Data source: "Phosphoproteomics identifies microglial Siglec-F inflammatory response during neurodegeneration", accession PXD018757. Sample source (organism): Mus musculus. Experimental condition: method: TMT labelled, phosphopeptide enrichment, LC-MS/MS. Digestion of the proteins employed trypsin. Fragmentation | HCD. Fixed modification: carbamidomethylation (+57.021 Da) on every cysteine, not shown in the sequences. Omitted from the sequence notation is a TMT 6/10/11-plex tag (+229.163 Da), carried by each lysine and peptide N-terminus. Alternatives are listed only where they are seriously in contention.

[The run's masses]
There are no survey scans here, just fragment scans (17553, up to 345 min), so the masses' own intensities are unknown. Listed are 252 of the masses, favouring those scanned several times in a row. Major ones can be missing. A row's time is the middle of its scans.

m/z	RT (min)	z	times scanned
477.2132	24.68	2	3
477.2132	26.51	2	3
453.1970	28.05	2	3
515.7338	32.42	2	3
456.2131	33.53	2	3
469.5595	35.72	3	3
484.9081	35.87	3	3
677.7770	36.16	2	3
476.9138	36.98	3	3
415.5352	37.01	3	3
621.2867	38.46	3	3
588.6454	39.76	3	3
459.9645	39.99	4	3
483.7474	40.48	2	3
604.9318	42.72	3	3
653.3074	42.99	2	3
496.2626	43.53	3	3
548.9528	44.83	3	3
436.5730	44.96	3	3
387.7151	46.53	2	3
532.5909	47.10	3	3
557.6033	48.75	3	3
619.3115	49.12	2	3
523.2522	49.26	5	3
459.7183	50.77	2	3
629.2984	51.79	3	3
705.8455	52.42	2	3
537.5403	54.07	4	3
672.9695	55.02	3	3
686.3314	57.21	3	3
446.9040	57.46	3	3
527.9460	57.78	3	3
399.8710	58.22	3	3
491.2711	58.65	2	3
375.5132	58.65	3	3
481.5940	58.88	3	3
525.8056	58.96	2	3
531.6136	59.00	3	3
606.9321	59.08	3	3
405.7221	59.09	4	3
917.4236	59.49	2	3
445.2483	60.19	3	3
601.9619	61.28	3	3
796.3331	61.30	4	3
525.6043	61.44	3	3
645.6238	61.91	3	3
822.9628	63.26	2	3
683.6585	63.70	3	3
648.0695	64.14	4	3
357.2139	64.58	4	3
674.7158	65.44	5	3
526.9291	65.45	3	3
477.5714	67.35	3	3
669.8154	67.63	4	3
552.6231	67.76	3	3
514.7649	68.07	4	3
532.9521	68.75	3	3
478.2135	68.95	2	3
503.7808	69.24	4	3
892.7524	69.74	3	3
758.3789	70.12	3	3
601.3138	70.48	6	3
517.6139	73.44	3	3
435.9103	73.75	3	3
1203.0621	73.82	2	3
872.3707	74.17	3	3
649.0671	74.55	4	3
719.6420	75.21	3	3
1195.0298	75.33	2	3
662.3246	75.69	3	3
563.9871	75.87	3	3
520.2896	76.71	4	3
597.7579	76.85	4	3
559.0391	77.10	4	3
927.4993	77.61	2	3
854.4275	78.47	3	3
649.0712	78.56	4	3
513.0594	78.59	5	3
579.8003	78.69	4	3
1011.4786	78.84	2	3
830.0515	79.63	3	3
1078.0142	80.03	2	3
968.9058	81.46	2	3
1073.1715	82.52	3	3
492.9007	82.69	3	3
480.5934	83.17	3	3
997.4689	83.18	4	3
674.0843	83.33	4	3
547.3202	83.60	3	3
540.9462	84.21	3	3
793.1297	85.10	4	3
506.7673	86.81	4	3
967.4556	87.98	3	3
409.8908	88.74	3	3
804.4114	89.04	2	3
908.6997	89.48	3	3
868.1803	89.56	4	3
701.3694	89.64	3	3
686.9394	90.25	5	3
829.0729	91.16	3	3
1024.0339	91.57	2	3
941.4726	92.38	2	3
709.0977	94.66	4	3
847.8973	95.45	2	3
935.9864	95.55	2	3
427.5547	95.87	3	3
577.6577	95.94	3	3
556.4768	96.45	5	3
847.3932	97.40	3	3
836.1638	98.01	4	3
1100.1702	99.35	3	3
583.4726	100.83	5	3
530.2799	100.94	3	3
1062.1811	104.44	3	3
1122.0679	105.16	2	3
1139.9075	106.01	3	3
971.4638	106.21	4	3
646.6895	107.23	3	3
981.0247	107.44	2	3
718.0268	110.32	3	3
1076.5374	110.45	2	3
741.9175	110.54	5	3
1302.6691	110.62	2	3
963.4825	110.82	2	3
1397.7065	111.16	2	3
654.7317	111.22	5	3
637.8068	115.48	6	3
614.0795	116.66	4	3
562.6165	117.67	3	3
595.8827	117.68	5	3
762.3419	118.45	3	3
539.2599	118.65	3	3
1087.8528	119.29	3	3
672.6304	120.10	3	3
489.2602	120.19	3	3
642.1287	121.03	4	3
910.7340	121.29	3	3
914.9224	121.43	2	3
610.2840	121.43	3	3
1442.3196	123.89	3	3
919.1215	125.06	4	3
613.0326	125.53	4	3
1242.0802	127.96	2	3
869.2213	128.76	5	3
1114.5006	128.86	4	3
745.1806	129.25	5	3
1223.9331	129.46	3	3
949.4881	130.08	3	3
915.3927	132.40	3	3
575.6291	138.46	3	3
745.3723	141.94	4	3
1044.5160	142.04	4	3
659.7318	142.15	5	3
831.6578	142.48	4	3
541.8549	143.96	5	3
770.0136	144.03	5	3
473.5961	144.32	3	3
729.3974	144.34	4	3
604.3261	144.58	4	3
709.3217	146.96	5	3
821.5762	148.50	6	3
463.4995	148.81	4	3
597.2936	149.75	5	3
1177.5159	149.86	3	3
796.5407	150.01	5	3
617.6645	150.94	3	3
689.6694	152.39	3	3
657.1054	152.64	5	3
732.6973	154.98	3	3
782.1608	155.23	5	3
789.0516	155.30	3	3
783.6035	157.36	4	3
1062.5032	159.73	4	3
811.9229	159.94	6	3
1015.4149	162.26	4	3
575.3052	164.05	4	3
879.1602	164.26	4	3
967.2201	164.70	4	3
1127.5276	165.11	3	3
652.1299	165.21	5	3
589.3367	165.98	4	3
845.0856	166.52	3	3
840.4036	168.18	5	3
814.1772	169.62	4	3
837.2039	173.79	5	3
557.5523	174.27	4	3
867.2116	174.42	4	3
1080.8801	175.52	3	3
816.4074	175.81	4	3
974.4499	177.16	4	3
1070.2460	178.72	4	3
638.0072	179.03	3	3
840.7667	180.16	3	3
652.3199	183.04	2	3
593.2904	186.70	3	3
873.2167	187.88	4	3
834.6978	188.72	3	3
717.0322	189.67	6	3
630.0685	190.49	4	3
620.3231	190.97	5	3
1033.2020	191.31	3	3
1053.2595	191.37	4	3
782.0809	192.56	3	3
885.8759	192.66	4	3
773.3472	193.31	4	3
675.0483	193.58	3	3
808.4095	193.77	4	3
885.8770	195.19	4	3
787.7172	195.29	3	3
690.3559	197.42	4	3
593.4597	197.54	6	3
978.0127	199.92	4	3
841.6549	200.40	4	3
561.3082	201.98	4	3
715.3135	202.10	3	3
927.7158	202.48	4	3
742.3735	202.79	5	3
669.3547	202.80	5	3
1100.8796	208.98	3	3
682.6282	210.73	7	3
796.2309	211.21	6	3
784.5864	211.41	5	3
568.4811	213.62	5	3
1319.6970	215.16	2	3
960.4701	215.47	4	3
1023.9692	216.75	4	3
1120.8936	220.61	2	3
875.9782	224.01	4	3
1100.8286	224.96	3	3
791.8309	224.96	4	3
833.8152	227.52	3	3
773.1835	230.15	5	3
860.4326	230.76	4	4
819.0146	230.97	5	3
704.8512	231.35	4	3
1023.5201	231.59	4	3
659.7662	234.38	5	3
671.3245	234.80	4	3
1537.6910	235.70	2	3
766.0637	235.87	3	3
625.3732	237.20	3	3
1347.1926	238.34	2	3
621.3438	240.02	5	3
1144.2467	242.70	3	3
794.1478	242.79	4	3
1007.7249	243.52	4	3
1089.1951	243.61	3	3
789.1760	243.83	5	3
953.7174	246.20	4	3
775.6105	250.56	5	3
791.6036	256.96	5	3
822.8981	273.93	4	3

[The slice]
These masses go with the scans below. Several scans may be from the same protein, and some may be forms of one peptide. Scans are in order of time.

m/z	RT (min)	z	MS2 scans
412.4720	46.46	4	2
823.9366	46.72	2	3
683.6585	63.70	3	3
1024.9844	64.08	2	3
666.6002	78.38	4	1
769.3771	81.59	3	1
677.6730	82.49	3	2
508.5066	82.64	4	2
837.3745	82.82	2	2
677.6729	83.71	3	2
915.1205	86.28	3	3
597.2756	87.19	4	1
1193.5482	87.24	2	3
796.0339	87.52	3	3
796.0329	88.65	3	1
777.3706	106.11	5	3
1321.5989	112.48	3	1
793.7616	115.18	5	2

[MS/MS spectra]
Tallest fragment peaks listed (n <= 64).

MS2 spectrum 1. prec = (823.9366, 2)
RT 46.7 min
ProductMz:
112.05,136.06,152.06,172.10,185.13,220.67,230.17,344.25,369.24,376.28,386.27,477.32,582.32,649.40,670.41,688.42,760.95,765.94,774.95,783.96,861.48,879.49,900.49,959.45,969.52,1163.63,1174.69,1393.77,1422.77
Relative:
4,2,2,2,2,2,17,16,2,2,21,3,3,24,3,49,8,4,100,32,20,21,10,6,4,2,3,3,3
Ions assigned: 376.28 is y1 +K, 477.32 is y2 +T, 688.42 is y4 +PN, 900.49 is y6 +PD, 386.27 is b1 +R, 959.45 is b6, 670.41 is y4-H2O, 969.52 is y7-H3PO4, 1163.63 is y9-H3PO4, 582.32 is y9-H3PO4²⁺, 649.40 is b4-H3PO4, 861.48 is b6-H3PO4, 774.95 is p-H3PO4²⁺, 230.17 is whole tag
Call: RPPS(+79.97)PDPNTK
Match confidence: confident, 99%
Other contenders: none in contention
Source protein: Spectrin beta chain, non-erythrocytic 1 (Sptbn1, Q62261)

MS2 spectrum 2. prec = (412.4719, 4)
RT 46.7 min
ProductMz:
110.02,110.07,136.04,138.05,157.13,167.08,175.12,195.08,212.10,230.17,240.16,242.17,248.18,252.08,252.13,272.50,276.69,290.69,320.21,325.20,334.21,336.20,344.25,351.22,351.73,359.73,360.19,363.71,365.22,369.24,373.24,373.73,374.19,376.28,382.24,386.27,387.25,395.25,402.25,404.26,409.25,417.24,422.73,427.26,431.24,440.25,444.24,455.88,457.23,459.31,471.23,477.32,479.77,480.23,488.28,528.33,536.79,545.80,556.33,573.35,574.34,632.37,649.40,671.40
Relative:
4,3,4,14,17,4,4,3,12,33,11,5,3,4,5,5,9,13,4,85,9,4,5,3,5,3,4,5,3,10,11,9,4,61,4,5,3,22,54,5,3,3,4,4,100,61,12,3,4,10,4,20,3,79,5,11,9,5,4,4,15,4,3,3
The same neutral mass as scan 1, in a different charge state and at about the same time. Recurring here: scan 1's b1, y1 and y2.
Ions assigned: 376.28 is y1 +K, 477.32 is y2 +T, 386.27 is b1 +R, 242.17 is b2²⁺ +P, 290.69 is b3²⁺ +P, 374.19 is b4²⁺ +S(+79.97), 480.23 is b6²⁺ +PD, 459.31 is y2-H2O, 573.35 is y3-H2O, 574.34 is y3-NH3, 671.40 is y4-NH3, 336.20 is y4-NH3²⁺, 649.40 is b4-H3PO4, 325.20 is b4-H3PO4²⁺, 373.73 is b5-H3PO4²⁺, 431.24 is b6-H3PO4²⁺, 471.23 is b6-H2O²⁺, 479.77 is b7-H3PO4²⁺, 536.79 is b8-H3PO4²⁺, 212.10 is int(PN), 230.17 is whole tag
Call: RPPS(+79.97)PDPNTK
Match confidence: confident, 99%
Other contenders: none in contention
Source protein: Spectrin beta chain, non-erythrocytic 1 (Sptbn1, Q62261)

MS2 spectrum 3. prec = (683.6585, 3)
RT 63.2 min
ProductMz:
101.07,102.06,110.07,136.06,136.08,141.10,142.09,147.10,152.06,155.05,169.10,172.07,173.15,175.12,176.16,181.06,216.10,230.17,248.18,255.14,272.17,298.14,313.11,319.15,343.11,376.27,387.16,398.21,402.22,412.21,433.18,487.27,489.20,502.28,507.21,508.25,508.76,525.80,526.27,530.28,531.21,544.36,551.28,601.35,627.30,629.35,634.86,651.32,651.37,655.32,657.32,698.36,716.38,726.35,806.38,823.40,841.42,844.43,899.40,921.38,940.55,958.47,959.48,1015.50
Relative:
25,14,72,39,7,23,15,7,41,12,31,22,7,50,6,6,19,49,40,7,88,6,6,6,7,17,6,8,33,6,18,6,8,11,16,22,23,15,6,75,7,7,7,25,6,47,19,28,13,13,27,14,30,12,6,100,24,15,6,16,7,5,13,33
Ions assigned: 175.12 is y1 +R, 272.17 is y2 +P, 921.38 is y8, 402.22 is b2 +GD, 530.28 is b3 +Q, 629.35 is b4 +V, 716.38 is b5 +S, 844.43 is b6 +Q, 958.47 is b7 +N, 1015.50 is b8 +G, 255.14 is y2-NH3, 398.21 is y4-H3PO4, 526.27 is y5-H3PO4, 655.32 is y6-H3PO4, 726.35 is y7-H3PO4, 823.40 is y8-H3PO4, 412.21 is y8-H3PO4²⁺, 698.36 is b5-H2O, 502.28 is a3, 601.35 is a4, 141.10 is int(PA-CO), 169.10 is int(PA), 172.07 is int(NG), 216.10 is int(SQ), 298.14 is int(PAE), 387.16 is int(SQNG), 101.07 is imm Q, 102.06 is imm E, 230.17 is whole tag
Call: GDQVSQNGLPAEQGS(+79.97)PR
Match confidence: confident, 99%
Other contenders: none in contention
Source protein: Spectrin beta chain, non-erythrocytic 1 (Sptbn1, Q62261)

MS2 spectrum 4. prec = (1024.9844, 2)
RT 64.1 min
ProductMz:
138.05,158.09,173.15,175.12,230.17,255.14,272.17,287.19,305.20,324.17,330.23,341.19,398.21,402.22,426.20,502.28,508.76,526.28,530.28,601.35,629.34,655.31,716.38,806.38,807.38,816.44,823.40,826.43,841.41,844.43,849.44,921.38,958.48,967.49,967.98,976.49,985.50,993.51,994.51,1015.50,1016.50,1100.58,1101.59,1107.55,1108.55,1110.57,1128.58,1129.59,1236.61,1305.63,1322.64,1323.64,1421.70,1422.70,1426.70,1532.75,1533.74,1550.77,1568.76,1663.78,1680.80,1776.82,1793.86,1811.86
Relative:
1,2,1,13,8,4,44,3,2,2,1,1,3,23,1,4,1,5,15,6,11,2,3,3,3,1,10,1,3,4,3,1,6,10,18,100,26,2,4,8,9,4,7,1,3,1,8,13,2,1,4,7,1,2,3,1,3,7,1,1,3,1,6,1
Same neutral mass as scan 3, at another charge. The peaks in common include scan 3's b4, b5, b6, b7, b8, y1, y2 and y8.
Ions assigned: 175.12 is y1 +R, 272.17 is y2 +P, 921.38 is y8, 287.19 is b1 +G, 402.22 is b2 +D, 530.28 is b3 +Q, 629.34 is b4 +V, 716.38 is b5 +S, 844.43 is b6 +Q, 958.48 is b7 +N, 1015.50 is b8 +G, 1128.58 is b9 +L, 158.09 is y1-NH3, 255.14 is y2-NH3, 341.19 is y3-H3PO4, 398.21 is y4-H3PO4, 526.28 is y5-H3PO4, 655.31 is y6-H3PO4, 823.40 is y8-H3PO4, 993.51 is y10-H3PO4, 1107.55 is y11-H3PO4, 1322.64 is y13-H3PO4, 826.43 is b6-H2O, 1110.57 is b9-H2O, 502.28 is a3, 601.35 is a4, 816.44 is a6, 426.20 is int(PAEQ), 230.17 is whole tag, 1016.50 is b8+i
Call: GDQVSQNGLPAEQGS(+79.97)PR
Match confidence: confident, 99%
Other contenders: none in contention
Source protein: Spectrin beta chain, non-erythrocytic 1 (Sptbn1, Q62261)

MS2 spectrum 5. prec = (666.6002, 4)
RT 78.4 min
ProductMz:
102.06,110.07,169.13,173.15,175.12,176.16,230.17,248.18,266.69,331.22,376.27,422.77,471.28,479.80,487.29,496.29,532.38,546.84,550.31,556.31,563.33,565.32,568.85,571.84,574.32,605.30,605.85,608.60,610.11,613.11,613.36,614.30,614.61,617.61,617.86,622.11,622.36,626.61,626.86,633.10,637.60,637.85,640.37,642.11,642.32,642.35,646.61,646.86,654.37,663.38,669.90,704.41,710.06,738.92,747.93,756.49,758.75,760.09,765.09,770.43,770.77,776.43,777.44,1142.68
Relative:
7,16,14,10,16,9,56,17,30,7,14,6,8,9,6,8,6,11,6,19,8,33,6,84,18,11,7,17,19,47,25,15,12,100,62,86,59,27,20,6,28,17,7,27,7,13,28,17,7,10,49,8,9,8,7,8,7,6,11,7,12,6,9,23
Ions assigned: 376.27 is y1 +K, 532.38 is y2 +R, 266.69 is y2²⁺, 479.80 is y6²⁺, 1142.68 is y8 +PS, 571.84 is y8²⁺, 669.90 is y10²⁺ +PV, 331.22 is b1 +T, 471.28 is y6-NH3²⁺, 563.33 is y8-NH3²⁺, 704.41 is y11-H3PO4²⁺, 747.93 is y12-H3PO4²⁺, 422.77 is b4-H3PO4²⁺, 487.29 is b5-H3PO4²⁺, 614.30 is b7-H3PO4²⁺, 642.11 is p-H3PO4⁴⁺, 102.06 is imm E, 230.17 is whole tag, 642.35 is p-H3PO4⁴⁺+i
Call: TS(+79.97)SKESS(+79.97)PVPSPTLDRK
Match confidence: possible, 60%
Other contenders: TSS(+79.97)KESS(+79.97)PVPSPTLDRK (unlikely, 35%)
Source protein: Spectrin beta chain, non-erythrocytic 1 (Sptbn1, Q62261)

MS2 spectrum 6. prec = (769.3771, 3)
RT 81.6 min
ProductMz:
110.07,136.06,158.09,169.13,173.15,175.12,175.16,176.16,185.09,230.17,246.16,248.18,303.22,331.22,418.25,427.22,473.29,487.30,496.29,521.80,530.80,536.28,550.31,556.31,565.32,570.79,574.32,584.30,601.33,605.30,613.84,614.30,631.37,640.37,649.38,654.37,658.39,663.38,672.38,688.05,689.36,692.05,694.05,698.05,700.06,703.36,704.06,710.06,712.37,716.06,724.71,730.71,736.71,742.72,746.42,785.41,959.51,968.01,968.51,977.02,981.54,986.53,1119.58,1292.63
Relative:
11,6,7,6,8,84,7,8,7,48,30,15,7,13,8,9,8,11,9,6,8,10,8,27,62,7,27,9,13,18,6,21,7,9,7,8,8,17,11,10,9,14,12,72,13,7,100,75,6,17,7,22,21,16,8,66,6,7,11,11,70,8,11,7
Ions assigned: 175.12 is y1 +R, 601.33 is y5, 785.41 is y7 +PS, 981.54 is y9 +PV, 331.22 is b1 +T, 418.25 is b2 +S, 536.28 is b5²⁺ +S(+79.97)KE, 158.09 is y1-NH3, 584.30 is y5-NH3, 530.80 is b6-H3PO4²⁺, 570.79 is b6-H2O²⁺, 614.30 is b7-H3PO4²⁺, 712.37 is b9-H3PO4²⁺, 303.22 is a1, 736.71 is p-H3PO4³⁺, 427.22 is int(PTLD), 230.17 is whole tag
Call: TSS(+79.97)KESS(+79.97)PVPSPTLDR
Match confidence: possible, 60%
Other contenders: TSSKES(+79.97)S(+79.97)PVPSPTLDR (unlikely, 20%); TSS(+79.97)KES(+79.97)SPVPSPTLDR (unlikely, 15%)
Source protein: Spectrin beta chain, non-erythrocytic 1 (Sptbn1, Q62261)

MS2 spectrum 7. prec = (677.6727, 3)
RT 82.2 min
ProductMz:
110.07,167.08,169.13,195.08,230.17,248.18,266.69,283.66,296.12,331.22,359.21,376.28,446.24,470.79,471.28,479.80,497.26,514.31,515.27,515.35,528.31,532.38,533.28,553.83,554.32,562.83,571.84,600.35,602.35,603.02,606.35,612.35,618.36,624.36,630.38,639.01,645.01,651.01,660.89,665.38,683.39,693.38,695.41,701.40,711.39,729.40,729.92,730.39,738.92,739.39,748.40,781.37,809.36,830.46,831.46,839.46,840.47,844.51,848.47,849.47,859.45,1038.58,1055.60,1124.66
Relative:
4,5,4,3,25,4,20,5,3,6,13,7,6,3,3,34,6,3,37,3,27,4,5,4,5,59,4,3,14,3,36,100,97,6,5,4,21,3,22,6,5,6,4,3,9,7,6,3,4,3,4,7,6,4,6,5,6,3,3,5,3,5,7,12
Ions assigned: 376.28 is y1 +K, 532.38 is y2 +R, 266.69 is y2²⁺, 479.80 is y6²⁺, 359.21 is b1 +E, 446.24 is b2 +S, 809.36 is b5 +S(+79.97)PV, 515.35 is y2-NH3, 630.38 is y3-NH3, 844.51 is y5-NH3, 470.79 is y6-H2O²⁺, 471.28 is y6-NH3²⁺, 514.31 is y7-H3PO4²⁺, 1124.66 is y8-H3PO4, 562.83 is y8-H3PO4²⁺, 660.89 is y10-H3PO4²⁺, 515.27 is b3-H3PO4, 711.39 is b5-H3PO4, 331.22 is a1, 781.37 is a5, 645.01 is p-H3PO4³⁺, 230.17 is whole tag
Call: ESS(+79.97)PVPS(+79.97)PTLDRK
Match confidence: confident, 98%
Other contenders: none in contention
Source protein: Spectrin beta chain, non-erythrocytic 1 (Sptbn1, Q62261)

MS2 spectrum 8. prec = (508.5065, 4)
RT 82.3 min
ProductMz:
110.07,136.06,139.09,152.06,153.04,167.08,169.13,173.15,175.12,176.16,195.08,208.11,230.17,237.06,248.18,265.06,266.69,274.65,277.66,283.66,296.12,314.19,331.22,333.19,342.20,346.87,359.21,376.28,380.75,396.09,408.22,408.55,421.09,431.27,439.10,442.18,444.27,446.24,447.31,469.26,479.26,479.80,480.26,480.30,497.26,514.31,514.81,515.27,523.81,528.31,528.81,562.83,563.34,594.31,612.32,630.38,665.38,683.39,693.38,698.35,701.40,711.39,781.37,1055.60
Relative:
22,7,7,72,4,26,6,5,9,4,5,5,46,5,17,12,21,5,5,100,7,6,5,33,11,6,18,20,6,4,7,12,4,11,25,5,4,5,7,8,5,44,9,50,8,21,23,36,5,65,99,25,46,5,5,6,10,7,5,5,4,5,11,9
Same neutral mass as scan 7, in a different charge state and at about the same time. The peaks in common include scan 7's b1, b2, y1, y2²⁺ and y6²⁺.
Ions assigned: 376.28 is y1 +K, 266.69 is y2²⁺ +R, 380.75 is y4²⁺ +LD, 431.27 is y5²⁺ +T, 479.80 is y6²⁺ +P, 408.22 is y8³⁺ +PS(+79.97), 359.21 is b1 +E, 446.24 is b2 +S, 630.38 is y3-NH3, 514.31 is y7-H3PO4²⁺, 562.83 is y8-H3PO4²⁺, 515.27 is b3-H3PO4, 612.32 is b4-H3PO4, 711.39 is b5-H3PO4, 331.22 is a1, 230.17 is whole tag, 480.30 is y6²⁺+i, 514.81 is y7-H3PO4²⁺+i
Call: ESS(+79.97)PVPS(+79.97)PTLDRK
Match confidence: confident, 98%
Other contenders: none in contention
Source protein: Spectrin beta chain, non-erythrocytic 1 (Sptbn1, Q62261)

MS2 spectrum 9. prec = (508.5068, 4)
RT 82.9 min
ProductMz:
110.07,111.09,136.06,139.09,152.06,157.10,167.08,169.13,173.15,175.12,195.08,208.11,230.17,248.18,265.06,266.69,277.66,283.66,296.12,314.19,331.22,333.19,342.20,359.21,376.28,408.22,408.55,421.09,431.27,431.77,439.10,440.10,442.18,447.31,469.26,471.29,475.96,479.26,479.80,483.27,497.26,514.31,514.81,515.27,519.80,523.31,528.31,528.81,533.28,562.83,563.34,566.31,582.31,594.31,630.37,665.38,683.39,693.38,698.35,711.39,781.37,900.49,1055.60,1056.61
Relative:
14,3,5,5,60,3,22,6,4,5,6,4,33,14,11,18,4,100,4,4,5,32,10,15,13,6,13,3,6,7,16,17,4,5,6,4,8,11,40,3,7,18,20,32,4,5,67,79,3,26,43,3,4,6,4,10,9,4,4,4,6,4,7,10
Same precursor as scan 8. Shared peaks include scan 8's b1, y1, y2²⁺, y5²⁺, y6²⁺ and y8³⁺.
Ions assigned: 376.28 is y1 +K, 266.69 is y2²⁺ +R, 431.27 is y5²⁺ +TLD, 479.80 is y6²⁺ +P, 408.22 is y8³⁺ +PS(+79.97), 359.21 is b1 +E, 630.37 is y3-NH3, 471.29 is y6-NH3²⁺, 514.31 is y7-H3PO4²⁺, 562.83 is y8-H3PO4²⁺, 515.27 is b3-H3PO4, 711.39 is b5-H3PO4, 331.22 is a1, 230.17 is whole tag, 514.81 is y7-H3PO4²⁺+i
Call: ESS(+79.97)PVPS(+79.97)PTLDRK
Match confidence: likely, 75%
Other contenders: ES(+79.97)SPVPS(+79.97)PTLDRK (unlikely, 20%)
Source protein: Spectrin beta chain, non-erythrocytic 1 (Sptbn1, Q62261)

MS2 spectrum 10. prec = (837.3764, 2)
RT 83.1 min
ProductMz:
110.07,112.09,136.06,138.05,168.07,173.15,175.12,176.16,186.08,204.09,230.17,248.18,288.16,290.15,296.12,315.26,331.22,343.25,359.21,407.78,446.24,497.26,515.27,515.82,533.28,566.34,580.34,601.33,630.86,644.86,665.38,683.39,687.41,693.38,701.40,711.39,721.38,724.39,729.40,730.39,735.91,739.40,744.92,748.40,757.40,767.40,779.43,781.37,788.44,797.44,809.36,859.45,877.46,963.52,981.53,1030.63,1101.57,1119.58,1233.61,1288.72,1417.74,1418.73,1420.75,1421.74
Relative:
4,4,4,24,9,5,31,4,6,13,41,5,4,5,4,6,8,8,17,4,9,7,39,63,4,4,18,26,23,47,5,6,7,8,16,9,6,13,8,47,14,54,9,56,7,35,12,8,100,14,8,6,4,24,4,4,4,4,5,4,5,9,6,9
Compared with scan 7, this peptide measures about 357.26 Da lighter. Shared peaks include scan 7's b1, b2 and b5. Shifted by that mass: scan 7's y2 to 175.12 (y1 here).
Ions assigned: 175.12 is y1 +R, 290.15 is y2 +D, 601.33 is y5 +PTL, 359.21 is b1 +E, 446.24 is b2 +S, 809.36 is b5 +S(+79.97)PV, 767.40 is y7-H3PO4, 963.52 is y9-H3PO4, 515.27 is b3-H3PO4, 711.39 is b5-H3PO4, 331.22 is a1, 781.37 is a5, 112.09 is imm R-NH3, 230.17 is whole tag
Call: ESS(+79.97)PVPS(+79.97)PTLDR
Match confidence: confident, 98%
Other contenders: none in contention
Source protein: Spectrin beta chain, non-erythrocytic 1 (Sptbn1, Q62261)

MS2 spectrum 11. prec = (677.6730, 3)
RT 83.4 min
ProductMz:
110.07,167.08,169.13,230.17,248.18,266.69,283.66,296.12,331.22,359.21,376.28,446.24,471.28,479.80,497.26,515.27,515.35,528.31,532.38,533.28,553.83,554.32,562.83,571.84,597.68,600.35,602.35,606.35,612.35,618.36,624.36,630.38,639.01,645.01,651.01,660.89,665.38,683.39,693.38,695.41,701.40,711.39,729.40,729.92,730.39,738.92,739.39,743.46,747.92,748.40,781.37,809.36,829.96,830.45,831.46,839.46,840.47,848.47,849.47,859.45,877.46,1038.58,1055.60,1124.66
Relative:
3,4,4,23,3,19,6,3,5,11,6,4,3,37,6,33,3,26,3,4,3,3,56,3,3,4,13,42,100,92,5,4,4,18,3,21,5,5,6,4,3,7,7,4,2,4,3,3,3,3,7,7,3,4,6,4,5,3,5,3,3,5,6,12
Same neutral mass as scan 8, in a different charge state. Recurring here: that scan's b1, b2, y1, y2²⁺ and y6²⁺.
Ions assigned: 376.28 is y1 +K, 532.38 is y2 +R, 266.69 is y2²⁺, 479.80 is y6²⁺, 359.21 is b1 +E, 446.24 is b2 +S, 809.36 is b5 +S(+79.97)PV, 515.35 is y2-NH3, 630.38 is y3-NH3, 743.46 is y4-NH3, 471.28 is y6-NH3²⁺, 1124.66 is y8-H3PO4, 562.83 is y8-H3PO4²⁺, 660.89 is y10-H3PO4²⁺, 515.27 is b3-H3PO4, 711.39 is b5-H3PO4, 331.22 is a1, 781.37 is a5, 645.01 is p-H3PO4³⁺, 230.17 is whole tag
Call: ESS(+79.97)PVPS(+79.97)PTLDRK
Match confidence: confident, 98%
Other contenders: none in contention
Source protein: Spectrin beta chain, non-erythrocytic 1 (Sptbn1, Q62261)

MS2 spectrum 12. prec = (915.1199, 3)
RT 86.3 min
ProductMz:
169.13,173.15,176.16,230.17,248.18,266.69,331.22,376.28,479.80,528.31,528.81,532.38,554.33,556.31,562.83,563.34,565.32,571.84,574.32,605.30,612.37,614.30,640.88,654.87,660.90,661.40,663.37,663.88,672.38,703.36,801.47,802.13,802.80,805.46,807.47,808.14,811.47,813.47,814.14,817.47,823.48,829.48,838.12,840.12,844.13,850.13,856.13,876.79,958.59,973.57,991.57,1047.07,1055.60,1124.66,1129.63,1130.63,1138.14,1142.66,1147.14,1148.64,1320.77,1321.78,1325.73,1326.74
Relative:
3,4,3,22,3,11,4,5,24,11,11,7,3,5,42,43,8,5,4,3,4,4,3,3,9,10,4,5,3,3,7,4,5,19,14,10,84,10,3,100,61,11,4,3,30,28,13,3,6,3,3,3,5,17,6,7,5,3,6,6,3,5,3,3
Ions assigned: 376.28 is y1 +K, 532.38 is y2 +R, 266.69 is y2²⁺, 958.59 is y6, 479.80 is y6²⁺, 331.22 is b1 +T, 991.57 is b5, 1124.66 is y8-H3PO4, 562.83 is y8-H3PO4²⁺, 612.37 is y9-H3PO4²⁺, 1320.77 is y10-H3PO4, 660.90 is y10-H3PO4²⁺, 973.57 is b5-H2O, 614.30 is b7-H3PO4²⁺, 230.17 is whole tag, 563.34 is y8-H3PO4²⁺+i, 661.40 is y10-H3PO4²⁺+i
Call: TSSKES(+79.97)S(+79.97)PVPS(+79.97)PTLDRK
Match confidence: unlikely, 25%
Other contenders: TS(+79.97)SKESS(+79.97)PVPS(+79.97)PTLDRK (unlikely, 10%); TSS(+79.97)KESS(+79.97)PVPS(+79.97)PTLDRK (unlikely, 5%)
Source protein: Spectrin beta chain, non-erythrocytic 1 (Sptbn1, Q62261), if the peptide is right

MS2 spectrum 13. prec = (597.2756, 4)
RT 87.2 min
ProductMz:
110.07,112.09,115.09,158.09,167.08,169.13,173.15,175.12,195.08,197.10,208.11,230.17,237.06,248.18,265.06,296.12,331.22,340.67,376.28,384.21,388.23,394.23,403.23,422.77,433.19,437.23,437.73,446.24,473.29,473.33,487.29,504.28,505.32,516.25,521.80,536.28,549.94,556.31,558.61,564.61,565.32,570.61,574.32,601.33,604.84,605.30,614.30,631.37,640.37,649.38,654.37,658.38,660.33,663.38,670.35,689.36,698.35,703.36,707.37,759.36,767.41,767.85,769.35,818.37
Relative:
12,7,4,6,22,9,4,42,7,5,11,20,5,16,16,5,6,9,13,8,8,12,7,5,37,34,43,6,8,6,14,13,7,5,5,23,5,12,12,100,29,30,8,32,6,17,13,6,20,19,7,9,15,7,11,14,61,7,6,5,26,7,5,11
Ions assigned: 175.12 is y1 +R, 403.23 is y3 +LD, 504.28 is y4 +T, 601.33 is y5 +P, 433.19 is y7²⁺ +PS(+79.97), 331.22 is b1 +T, 536.28 is b5²⁺, 158.09 is y1-NH3, 670.35 is y6-H3PO4, 767.41 is y7-H3PO4, 384.21 is y7-H3PO4²⁺, 422.77 is b4-H3PO4²⁺, 487.29 is b5-H3PO4²⁺, 614.30 is b7-H3PO4²⁺, 112.09 is imm R-NH3, 230.17 is whole tag
Call: TS(+79.97)SKESS(+79.97)PVPS(+79.97)PTLDR
Match confidence: possible, 50%
Other contenders: TSS(+79.97)KESS(+79.97)PVPS(+79.97)PTLDR (unlikely, 25%); TS(+79.97)SKES(+79.97)SPVPS(+79.97)PTLDR (unlikely, 15%); TSS(+79.97)KES(+79.97)SPVPS(+79.97)PTLDR (unlikely, 5%)
Source protein: Spectrin beta chain, non-erythrocytic 1 (Sptbn1, Q62261)

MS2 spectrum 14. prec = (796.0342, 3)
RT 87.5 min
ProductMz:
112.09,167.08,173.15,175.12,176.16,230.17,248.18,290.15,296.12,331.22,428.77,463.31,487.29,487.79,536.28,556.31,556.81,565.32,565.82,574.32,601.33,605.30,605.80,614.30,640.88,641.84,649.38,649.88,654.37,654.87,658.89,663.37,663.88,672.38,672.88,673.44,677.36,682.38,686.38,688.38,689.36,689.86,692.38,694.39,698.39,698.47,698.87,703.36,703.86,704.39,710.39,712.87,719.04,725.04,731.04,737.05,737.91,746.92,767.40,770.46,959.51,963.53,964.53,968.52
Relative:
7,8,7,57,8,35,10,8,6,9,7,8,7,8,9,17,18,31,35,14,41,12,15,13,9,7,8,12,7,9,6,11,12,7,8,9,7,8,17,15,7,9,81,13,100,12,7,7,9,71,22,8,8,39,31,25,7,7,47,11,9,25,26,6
Ions assigned: 175.12 is y1 +R, 290.15 is y2 +D, 601.33 is y5 +PTL, 331.22 is b1 +T, 536.28 is b5²⁺, 767.40 is y7-H3PO4, 963.53 is y9-H3PO4, 487.29 is b5-H3PO4²⁺, 614.30 is b7-H3PO4²⁺, 112.09 is imm R-NH3, 230.17 is whole tag, 487.79 is b5-H3PO4²⁺+i, 964.53 is y9-H3PO4+i
Call: TS(+79.97)SKESS(+79.97)PVPS(+79.97)PTLDR
Match confidence: unlikely, 25%
Other contenders: TSS(+79.97)KESS(+79.97)PVPS(+79.97)PTLDR (unlikely, 20%); TS(+79.97)SKES(+79.97)SPVPS(+79.97)PTLDR (unlikely, 5%)
Source protein: Spectrin beta chain, non-erythrocytic 1 (Sptbn1, Q62261), if the peptide is right

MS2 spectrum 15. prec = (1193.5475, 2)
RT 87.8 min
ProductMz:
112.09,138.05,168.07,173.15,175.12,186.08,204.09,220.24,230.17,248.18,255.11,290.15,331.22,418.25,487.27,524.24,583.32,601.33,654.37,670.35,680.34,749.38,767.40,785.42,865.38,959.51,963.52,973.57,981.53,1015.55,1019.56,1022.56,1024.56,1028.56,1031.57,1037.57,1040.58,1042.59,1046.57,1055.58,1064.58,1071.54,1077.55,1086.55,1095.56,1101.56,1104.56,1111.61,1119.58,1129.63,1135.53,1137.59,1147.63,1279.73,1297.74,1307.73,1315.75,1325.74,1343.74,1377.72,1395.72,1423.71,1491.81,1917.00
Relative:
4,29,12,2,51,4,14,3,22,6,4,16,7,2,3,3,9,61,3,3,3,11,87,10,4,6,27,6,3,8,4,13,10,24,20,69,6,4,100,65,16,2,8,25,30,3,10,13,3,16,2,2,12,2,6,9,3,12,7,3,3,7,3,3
Compared with scan 10, this peptide measures about 712.34 Da heavier. Recurring here: that scan's y1, y2 and y5. Shifted by that mass: that scan's b1 to 1071.54 (b5 here).
Ions assigned: 175.12 is y1 +R, 290.15 is y2 +D, 601.33 is y5 +PTL, 865.38 is y7 +PS(+79.97), 331.22 is b1 +T, 418.25 is b2 +S, 1071.54 is b5 +S(+79.97)KE, 583.32 is y5-H2O, 670.35 is y6-H3PO4, 767.40 is y7-H3PO4, 963.52 is y9-H3PO4, 487.27 is b3-H3PO4, 973.57 is b5-H3PO4, 112.09 is imm R-NH3, 230.17 is whole tag
Call: TSS(+79.97)KESS(+79.97)PVPS(+79.97)PTLDR
Match confidence: likely, 80%
Other contenders: TSS(+79.97)KES(+79.97)SPVPS(+79.97)PTLDR (unlikely, 15%)
Source protein: Spectrin beta chain, non-erythrocytic 1 (Sptbn1, Q62261)

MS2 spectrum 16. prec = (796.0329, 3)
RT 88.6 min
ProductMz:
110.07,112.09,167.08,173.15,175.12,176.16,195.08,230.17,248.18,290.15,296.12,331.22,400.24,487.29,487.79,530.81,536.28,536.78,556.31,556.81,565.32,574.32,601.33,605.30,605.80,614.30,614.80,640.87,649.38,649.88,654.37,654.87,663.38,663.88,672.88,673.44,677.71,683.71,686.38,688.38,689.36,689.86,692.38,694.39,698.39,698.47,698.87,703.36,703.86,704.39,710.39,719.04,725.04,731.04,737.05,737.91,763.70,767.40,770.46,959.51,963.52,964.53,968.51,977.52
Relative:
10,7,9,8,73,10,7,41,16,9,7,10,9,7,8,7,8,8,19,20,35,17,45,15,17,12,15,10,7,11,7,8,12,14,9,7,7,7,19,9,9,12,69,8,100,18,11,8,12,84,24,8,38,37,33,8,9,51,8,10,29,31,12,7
Relative to scan 10, the neutral mass is about 712.34 Da heavier. Recurring here: scan 10's y1, y2 and y5.
Ions assigned: 175.12 is y1 +R, 290.15 is y2 +D, 601.33 is y5 +PTL, 331.22 is b1 +T, 536.28 is b5²⁺, 767.40 is y7-H3PO4, 963.52 is y9-H3PO4, 400.24 is b2-H3PO4, 487.29 is b5-H3PO4²⁺, 530.81 is b6-H3PO4²⁺, 614.30 is b7-H3PO4²⁺, 112.09 is imm R-NH3, 230.17 is whole tag, 487.79 is b5-H3PO4²⁺+i, 536.78 is b5²⁺+i, 614.80 is b7-H3PO4²⁺+i, 964.53 is y9-H3PO4+i
Call: TS(+79.97)SKESS(+79.97)PVPS(+79.97)PTLDR
Match confidence: likely, 70%
Other contenders: TSS(+79.97)KESS(+79.97)PVPS(+79.97)PTLDR (unlikely, 20%)
Source protein: Spectrin beta chain, non-erythrocytic 1 (Sptbn1, Q62261)

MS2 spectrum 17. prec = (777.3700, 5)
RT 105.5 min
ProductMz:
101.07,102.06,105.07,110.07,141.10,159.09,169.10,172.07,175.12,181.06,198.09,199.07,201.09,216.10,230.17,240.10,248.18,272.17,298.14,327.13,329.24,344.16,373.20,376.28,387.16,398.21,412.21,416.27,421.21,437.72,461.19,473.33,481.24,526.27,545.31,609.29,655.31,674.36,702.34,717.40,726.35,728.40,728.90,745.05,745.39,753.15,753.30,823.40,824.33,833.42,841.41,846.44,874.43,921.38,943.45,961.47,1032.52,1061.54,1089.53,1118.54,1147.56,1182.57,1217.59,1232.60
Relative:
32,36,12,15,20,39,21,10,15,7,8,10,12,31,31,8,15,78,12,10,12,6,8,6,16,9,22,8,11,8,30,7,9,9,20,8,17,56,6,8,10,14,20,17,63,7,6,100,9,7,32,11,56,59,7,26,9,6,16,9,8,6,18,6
Relative to scan 4, this peptide measures about 1833.86 Da heavier. The peaks in common include scan 4's y1, y2 and y8.
Ions assigned: 175.12 is y1 +R, 272.17 is y2 +P, 753.30 is y6, 824.33 is y7 +A, 921.38 is y8 +P, 461.19 is y8²⁺, 726.35 is y18³⁺, 329.24 is b1 +V, 416.27 is b2 +S, 545.31 is b3 +E, 674.36 is b4 +E, 745.39 is b5 +A, 874.43 is b6 +E, 961.47 is b7 +S, 1089.53 is b8 +Q, 1217.59 is b9 +Q, 1032.52 is b14²⁺, 1118.54 is b16²⁺ +GD, 1182.57 is b17²⁺ +Q, 398.21 is y4-H3PO4, 526.27 is y5-H3PO4, 655.31 is y6-H3PO4, 823.40 is y8-H3PO4, 412.21 is y8-H3PO4²⁺, 943.45 is b7-H2O, 717.40 is a5, 846.44 is a6, 1061.54 is a8, 141.10 is int(PA-CO), 169.10 is int(PA), 172.07 is int(NG), 198.09 is int(SQ-H2O), 201.09 is int(EA), 216.10 is int(SQ), 298.14 is int(PAE), 344.16 is int(SQQ), 387.16 is int(SQNG), 101.07 is imm Q, 102.06 is imm E, 159.09 is imm W, 230.17 is whole tag
Call: VSEEAESQQWDTSKGDQVSQNGLPAEQGS(+79.97)PR
Match confidence: confident, 99%
Other contenders: none in contention
Source protein: Spectrin beta chain, non-erythrocytic 1 (Sptbn1, Q62261)

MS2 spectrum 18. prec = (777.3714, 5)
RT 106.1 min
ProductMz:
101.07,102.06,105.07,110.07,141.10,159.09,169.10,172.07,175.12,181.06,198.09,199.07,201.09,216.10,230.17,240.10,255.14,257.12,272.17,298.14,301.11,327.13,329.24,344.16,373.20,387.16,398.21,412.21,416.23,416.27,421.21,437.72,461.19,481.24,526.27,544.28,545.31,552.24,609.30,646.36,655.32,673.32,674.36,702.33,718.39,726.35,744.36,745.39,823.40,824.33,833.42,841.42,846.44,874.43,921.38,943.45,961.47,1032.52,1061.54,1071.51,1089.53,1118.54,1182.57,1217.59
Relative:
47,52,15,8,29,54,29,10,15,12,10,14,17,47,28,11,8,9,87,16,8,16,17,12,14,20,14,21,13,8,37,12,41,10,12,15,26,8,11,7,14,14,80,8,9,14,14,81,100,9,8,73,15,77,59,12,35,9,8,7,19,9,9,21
Same precursor as scan 17. Shared peaks include that scan's b16²⁺, b17²⁺, y1, y2, y7, y8, y8²⁺ and y18³⁺.
Ions assigned: 175.12 is y1 +R, 272.17 is y2 +P, 824.33 is y7, 921.38 is y8 +P, 461.19 is y8²⁺, 726.35 is y18³⁺, 329.24 is b1 +V, 416.27 is b2 +S, 545.31 is b3 +E, 674.36 is b4 +E, 745.39 is b5 +A, 874.43 is b6 +E, 961.47 is b7 +S, 1089.53 is b8 +Q, 1217.59 is b9 +Q, 1032.52 is b14²⁺, 1118.54 is b16²⁺ +GD, 1182.57 is b17²⁺ +Q, 255.14 is y2-NH3, 398.21 is y4-H3PO4, 526.27 is y5-H3PO4, 655.32 is y6-H3PO4, 823.40 is y8-H3PO4, 412.21 is y8-H3PO4²⁺, 943.45 is b7-H2O, 1071.51 is b8-H2O, 646.36 is a4, 846.44 is a6, 1061.54 is a8, 141.10 is int(PA-CO), 169.10 is int(PA), 172.07 is int(NG), 198.09 is int(SQ-H2O), 201.09 is int(EA), 216.10 is int(SQ), 257.12 is int(QQ), 298.14 is int(PAE), 301.11 is int(GDQ), 344.16 is int(SQQ), 387.16 is int(SQNG), 101.07 is imm Q, 102.06 is imm E, 159.09 is imm W, 230.17 is whole tag
Call: VSEEAESQQWDTSKGDQVSQNGLPAEQGS(+79.97)PR
Match confidence: confident, 98%
Other contenders: none in contention
Source protein: Spectrin beta chain, non-erythrocytic 1 (Sptbn1, Q62261)

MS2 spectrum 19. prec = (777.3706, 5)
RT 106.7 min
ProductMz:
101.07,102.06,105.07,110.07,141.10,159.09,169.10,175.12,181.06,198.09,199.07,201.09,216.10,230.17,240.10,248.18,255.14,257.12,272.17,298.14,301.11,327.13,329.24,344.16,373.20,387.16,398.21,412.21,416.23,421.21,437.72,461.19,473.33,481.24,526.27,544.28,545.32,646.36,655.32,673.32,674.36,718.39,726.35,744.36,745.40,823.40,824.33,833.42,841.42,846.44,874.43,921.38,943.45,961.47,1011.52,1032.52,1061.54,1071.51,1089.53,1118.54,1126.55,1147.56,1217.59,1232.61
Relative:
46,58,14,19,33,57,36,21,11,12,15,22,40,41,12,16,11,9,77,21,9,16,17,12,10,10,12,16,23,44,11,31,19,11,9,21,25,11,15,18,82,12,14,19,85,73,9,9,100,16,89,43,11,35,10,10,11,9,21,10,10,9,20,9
Ions assigned: 175.12 is y1 +R, 272.17 is y2 +P, 824.33 is y7, 921.38 is y8 +P, 461.19 is y8²⁺, 726.35 is y18³⁺, 329.24 is b1 +V, 545.32 is b3 +SE, 674.36 is b4 +E, 745.40 is b5 +A, 874.43 is b6 +E, 961.47 is b7 +S, 1089.53 is b8 +Q, 1217.59 is b9 +Q, 1032.52 is b14²⁺, 1118.54 is b16²⁺ +GD, 255.14 is y2-NH3, 398.21 is y4-H3PO4, 526.27 is y5-H3PO4, 655.32 is y6-H3PO4, 823.40 is y8-H3PO4, 412.21 is y8-H3PO4²⁺, 943.45 is b7-H2O, 1071.51 is b8-H2O, 646.36 is a4, 846.44 is a6, 1061.54 is a8, 141.10 is int(PA-CO), 169.10 is int(PA), 198.09 is int(SQ-H2O), 201.09 is int(EA), 216.10 is int(SQ), 257.12 is int(QQ), 298.14 is int(PAE), 301.11 is int(GDQ), 344.16 is int(SQQ), 387.16 is int(SQNG), 101.07 is imm Q, 102.06 is imm E, 159.09 is imm W, 230.17 is whole tag
Call: VSEEAESQQWDTSKGDQVSQNGLPAEQGS(+79.97)PR
Match confidence: possible, 45%
Other contenders: VSEEAESQQWDTSKGDQVS(+79.97)QNGLPAEQGSPR (possible, 45%)
Source protein: Spectrin beta chain, non-erythrocytic 1 (Sptbn1, Q62261)

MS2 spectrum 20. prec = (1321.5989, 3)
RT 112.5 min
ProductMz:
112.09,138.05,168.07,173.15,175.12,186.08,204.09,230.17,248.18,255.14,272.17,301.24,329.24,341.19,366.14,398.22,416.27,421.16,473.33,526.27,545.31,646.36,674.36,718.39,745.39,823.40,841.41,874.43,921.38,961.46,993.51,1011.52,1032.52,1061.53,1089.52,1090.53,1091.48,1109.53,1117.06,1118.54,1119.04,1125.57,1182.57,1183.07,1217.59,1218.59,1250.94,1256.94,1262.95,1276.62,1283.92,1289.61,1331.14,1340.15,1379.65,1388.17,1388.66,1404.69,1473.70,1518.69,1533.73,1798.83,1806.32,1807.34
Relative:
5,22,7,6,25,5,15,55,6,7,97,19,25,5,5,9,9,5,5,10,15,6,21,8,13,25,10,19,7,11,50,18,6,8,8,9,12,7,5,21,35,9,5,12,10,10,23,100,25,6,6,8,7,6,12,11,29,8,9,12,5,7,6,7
Relative to scan 18, the neutral mass is about 79.95 Da heavier. Shared peaks include scan 18's b8, b9, b14²⁺, b16²⁺, b17²⁺, y1, y2 and y8.
Ions assigned: 175.12 is y1 +R, 272.17 is y2 +P, 921.38 is y8, 1091.48 is y10 +GL, 329.24 is b1 +V, 416.27 is b2 +S, 545.31 is b3 +E, 674.36 is b4 +E, 745.39 is b5 +A, 874.43 is b6 +E, 961.46 is b7 +S, 1089.52 is b8 +Q, 1217.59 is b9 +Q, 1518.69 is b11 +WD, 1032.52 is b14²⁺ +TSK, 1118.54 is b16²⁺ +GD, 1182.57 is b17²⁺ +Q, 255.14 is y2-NH3, 341.19 is y3-H3PO4, 421.16 is y3-H2O, 398.22 is y4-H3PO4, 526.27 is y5-H3PO4, 823.40 is y8-H3PO4, 993.51 is y10-H3PO4, 1388.66 is y23-H3PO4²⁺, 1109.53 is b16-H2O²⁺, 301.24 is a1, 646.36 is a4, 1061.53 is a8, 112.09 is imm R-NH3, 230.17 is whole tag, 1090.53 is b8+i, 1119.04 is b16²⁺+i, 1183.07 is b17²⁺+i, 1218.59 is b9+i
Call: VSEEAESQQWDTSKGDQVS(+79.97)QNGLPAEQGS(+79.97)PR
Match confidence: confident, 98%
Other contenders: none in contention
Source protein: Spectrin beta chain, non-erythrocytic 1 (Sptbn1, Q62261)

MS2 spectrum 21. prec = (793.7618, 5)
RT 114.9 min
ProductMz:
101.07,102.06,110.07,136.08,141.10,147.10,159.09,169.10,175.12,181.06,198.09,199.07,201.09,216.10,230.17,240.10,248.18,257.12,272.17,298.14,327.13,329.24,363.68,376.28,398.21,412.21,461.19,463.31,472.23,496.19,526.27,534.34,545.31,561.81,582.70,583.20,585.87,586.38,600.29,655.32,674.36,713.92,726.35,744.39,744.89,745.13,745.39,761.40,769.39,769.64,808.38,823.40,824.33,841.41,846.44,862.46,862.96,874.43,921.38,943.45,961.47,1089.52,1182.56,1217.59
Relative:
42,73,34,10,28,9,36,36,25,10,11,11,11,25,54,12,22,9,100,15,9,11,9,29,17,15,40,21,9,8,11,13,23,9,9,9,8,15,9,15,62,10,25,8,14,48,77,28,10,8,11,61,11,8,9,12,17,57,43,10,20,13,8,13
Ions assigned: 175.12 is y1 +R, 272.17 is y2 +P, 496.19 is y4 +GS(+79.97), 824.33 is y7 +AEQ, 921.38 is y8 +P, 461.19 is y8²⁺, 329.24 is b1 +V, 545.31 is b3 +SE, 674.36 is b4 +E, 745.39 is b5 +A, 874.43 is b6 +E, 961.47 is b7 +S, 1089.52 is b8 +Q, 1217.59 is b9 +Q, 1182.56 is b17²⁺, 398.21 is y4-H3PO4, 526.27 is y5-H3PO4, 655.32 is y6-H3PO4, 726.35 is y7-H3PO4, 823.40 is y8-H3PO4, 412.21 is y8-H3PO4²⁺, 943.45 is b7-H2O, 846.44 is a6, 141.10 is int(PA-CO), 169.10 is int(PA), 198.09 is int(SQ-H2O), 201.09 is int(EA), 216.10 is int(SQ), 257.12 is int(QQ), 298.14 is int(PAE), 101.07 is imm Q, 102.06 is imm E, 159.09 is imm W, 230.17 is whole tag
Call: VSEEAESQQWDTSKGDQVS(+79.97)QN(+0.98)GLPAEQGS(+79.97)PR isolated at M+1
Match confidence: likely, 65%
Other contenders: VSEEAESQQWDTSKGDQVS(+79.97)QNGLPAEQGS(+79.97)PR isolated at M+2 (unlikely, 10%); VSEEAESQQWDTSKGDQVS(+79.97)Q(+0.98)NGLPAEQGS(+79.97)PR isolated at M+1 (unlikely, 5%)
Source protein: Spectrin beta chain, non-erythrocytic 1 (Sptbn1, Q62261), if the peptide is right

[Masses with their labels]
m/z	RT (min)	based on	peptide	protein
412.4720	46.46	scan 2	RPPS(+79.97)PDPNTK	Sptbn1
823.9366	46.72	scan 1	RPPS(+79.97)PDPNTK	Sptbn1
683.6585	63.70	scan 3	GDQVSQNGLPAEQGS(+79.97)PR	Sptbn1
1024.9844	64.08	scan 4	GDQVSQNGLPAEQGS(+79.97)PR	Sptbn1
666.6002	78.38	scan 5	TS(+79.97)SKESS(+79.97)PVPSPTLDRK (site uncertain)	Sptbn1
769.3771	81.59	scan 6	TSS(+79.97)KESS(+79.97)PVPSPTLDR (site uncertain)	Sptbn1
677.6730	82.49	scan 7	ESS(+79.97)PVPS(+79.97)PTLDRK	Sptbn1
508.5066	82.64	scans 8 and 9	ESS(+79.97)PVPS(+79.97)PTLDRK	Sptbn1
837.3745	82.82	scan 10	ESS(+79.97)PVPS(+79.97)PTLDR	Sptbn1
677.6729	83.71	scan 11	ESS(+79.97)PVPS(+79.97)PTLDRK	Sptbn1
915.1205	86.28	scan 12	TSSKES(+79.97)S(+79.97)PVPS(+79.97)PTLDRK (only a guess)	Sptbn1, if the peptide is right
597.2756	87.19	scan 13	TS(+79.97)SKESS(+79.97)PVPS(+79.97)PTLDR (site uncertain)	Sptbn1
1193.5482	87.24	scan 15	TSS(+79.97)KESS(+79.97)PVPS(+79.97)PTLDR (site uncertain)	Sptbn1
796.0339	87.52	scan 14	TS(+79.97)SKESS(+79.97)PVPS(+79.97)PTLDR (only a guess)	Sptbn1, if the peptide is right
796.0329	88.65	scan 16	TS(+79.97)SKESS(+79.97)PVPS(+79.97)PTLDR (site uncertain)	Sptbn1
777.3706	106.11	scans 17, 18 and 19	VSEEAESQQWDTSKGDQVSQNGLPAEQGS(+79.97)PR	Sptbn1
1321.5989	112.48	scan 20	VSEEAESQQWDTSKGDQVS(+79.97)QNGLPAEQGS(+79.97)PR	Sptbn1
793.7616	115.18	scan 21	VSEEAESQQWDTSKGDQVS(+79.97)QN(+0.98)GLPAEQGS(+79.97)PR isolated at M+1 (uncertain)	Sptbn1, if the peptide is right

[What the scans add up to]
- Scans 1, 2, 3, 4, 5, 6, 7, 8, 9, 10, 11, 13, 15, 16, 17, 18, 19 and 20: 7 peptides of Spectrin beta chain, non-erythrocytic 1 (Sptbn1, Q62261). These scans cover residues 2099-2139 and 2158-2174 of its 2363 residues. Scans 12, 14 and 21 may belong here too.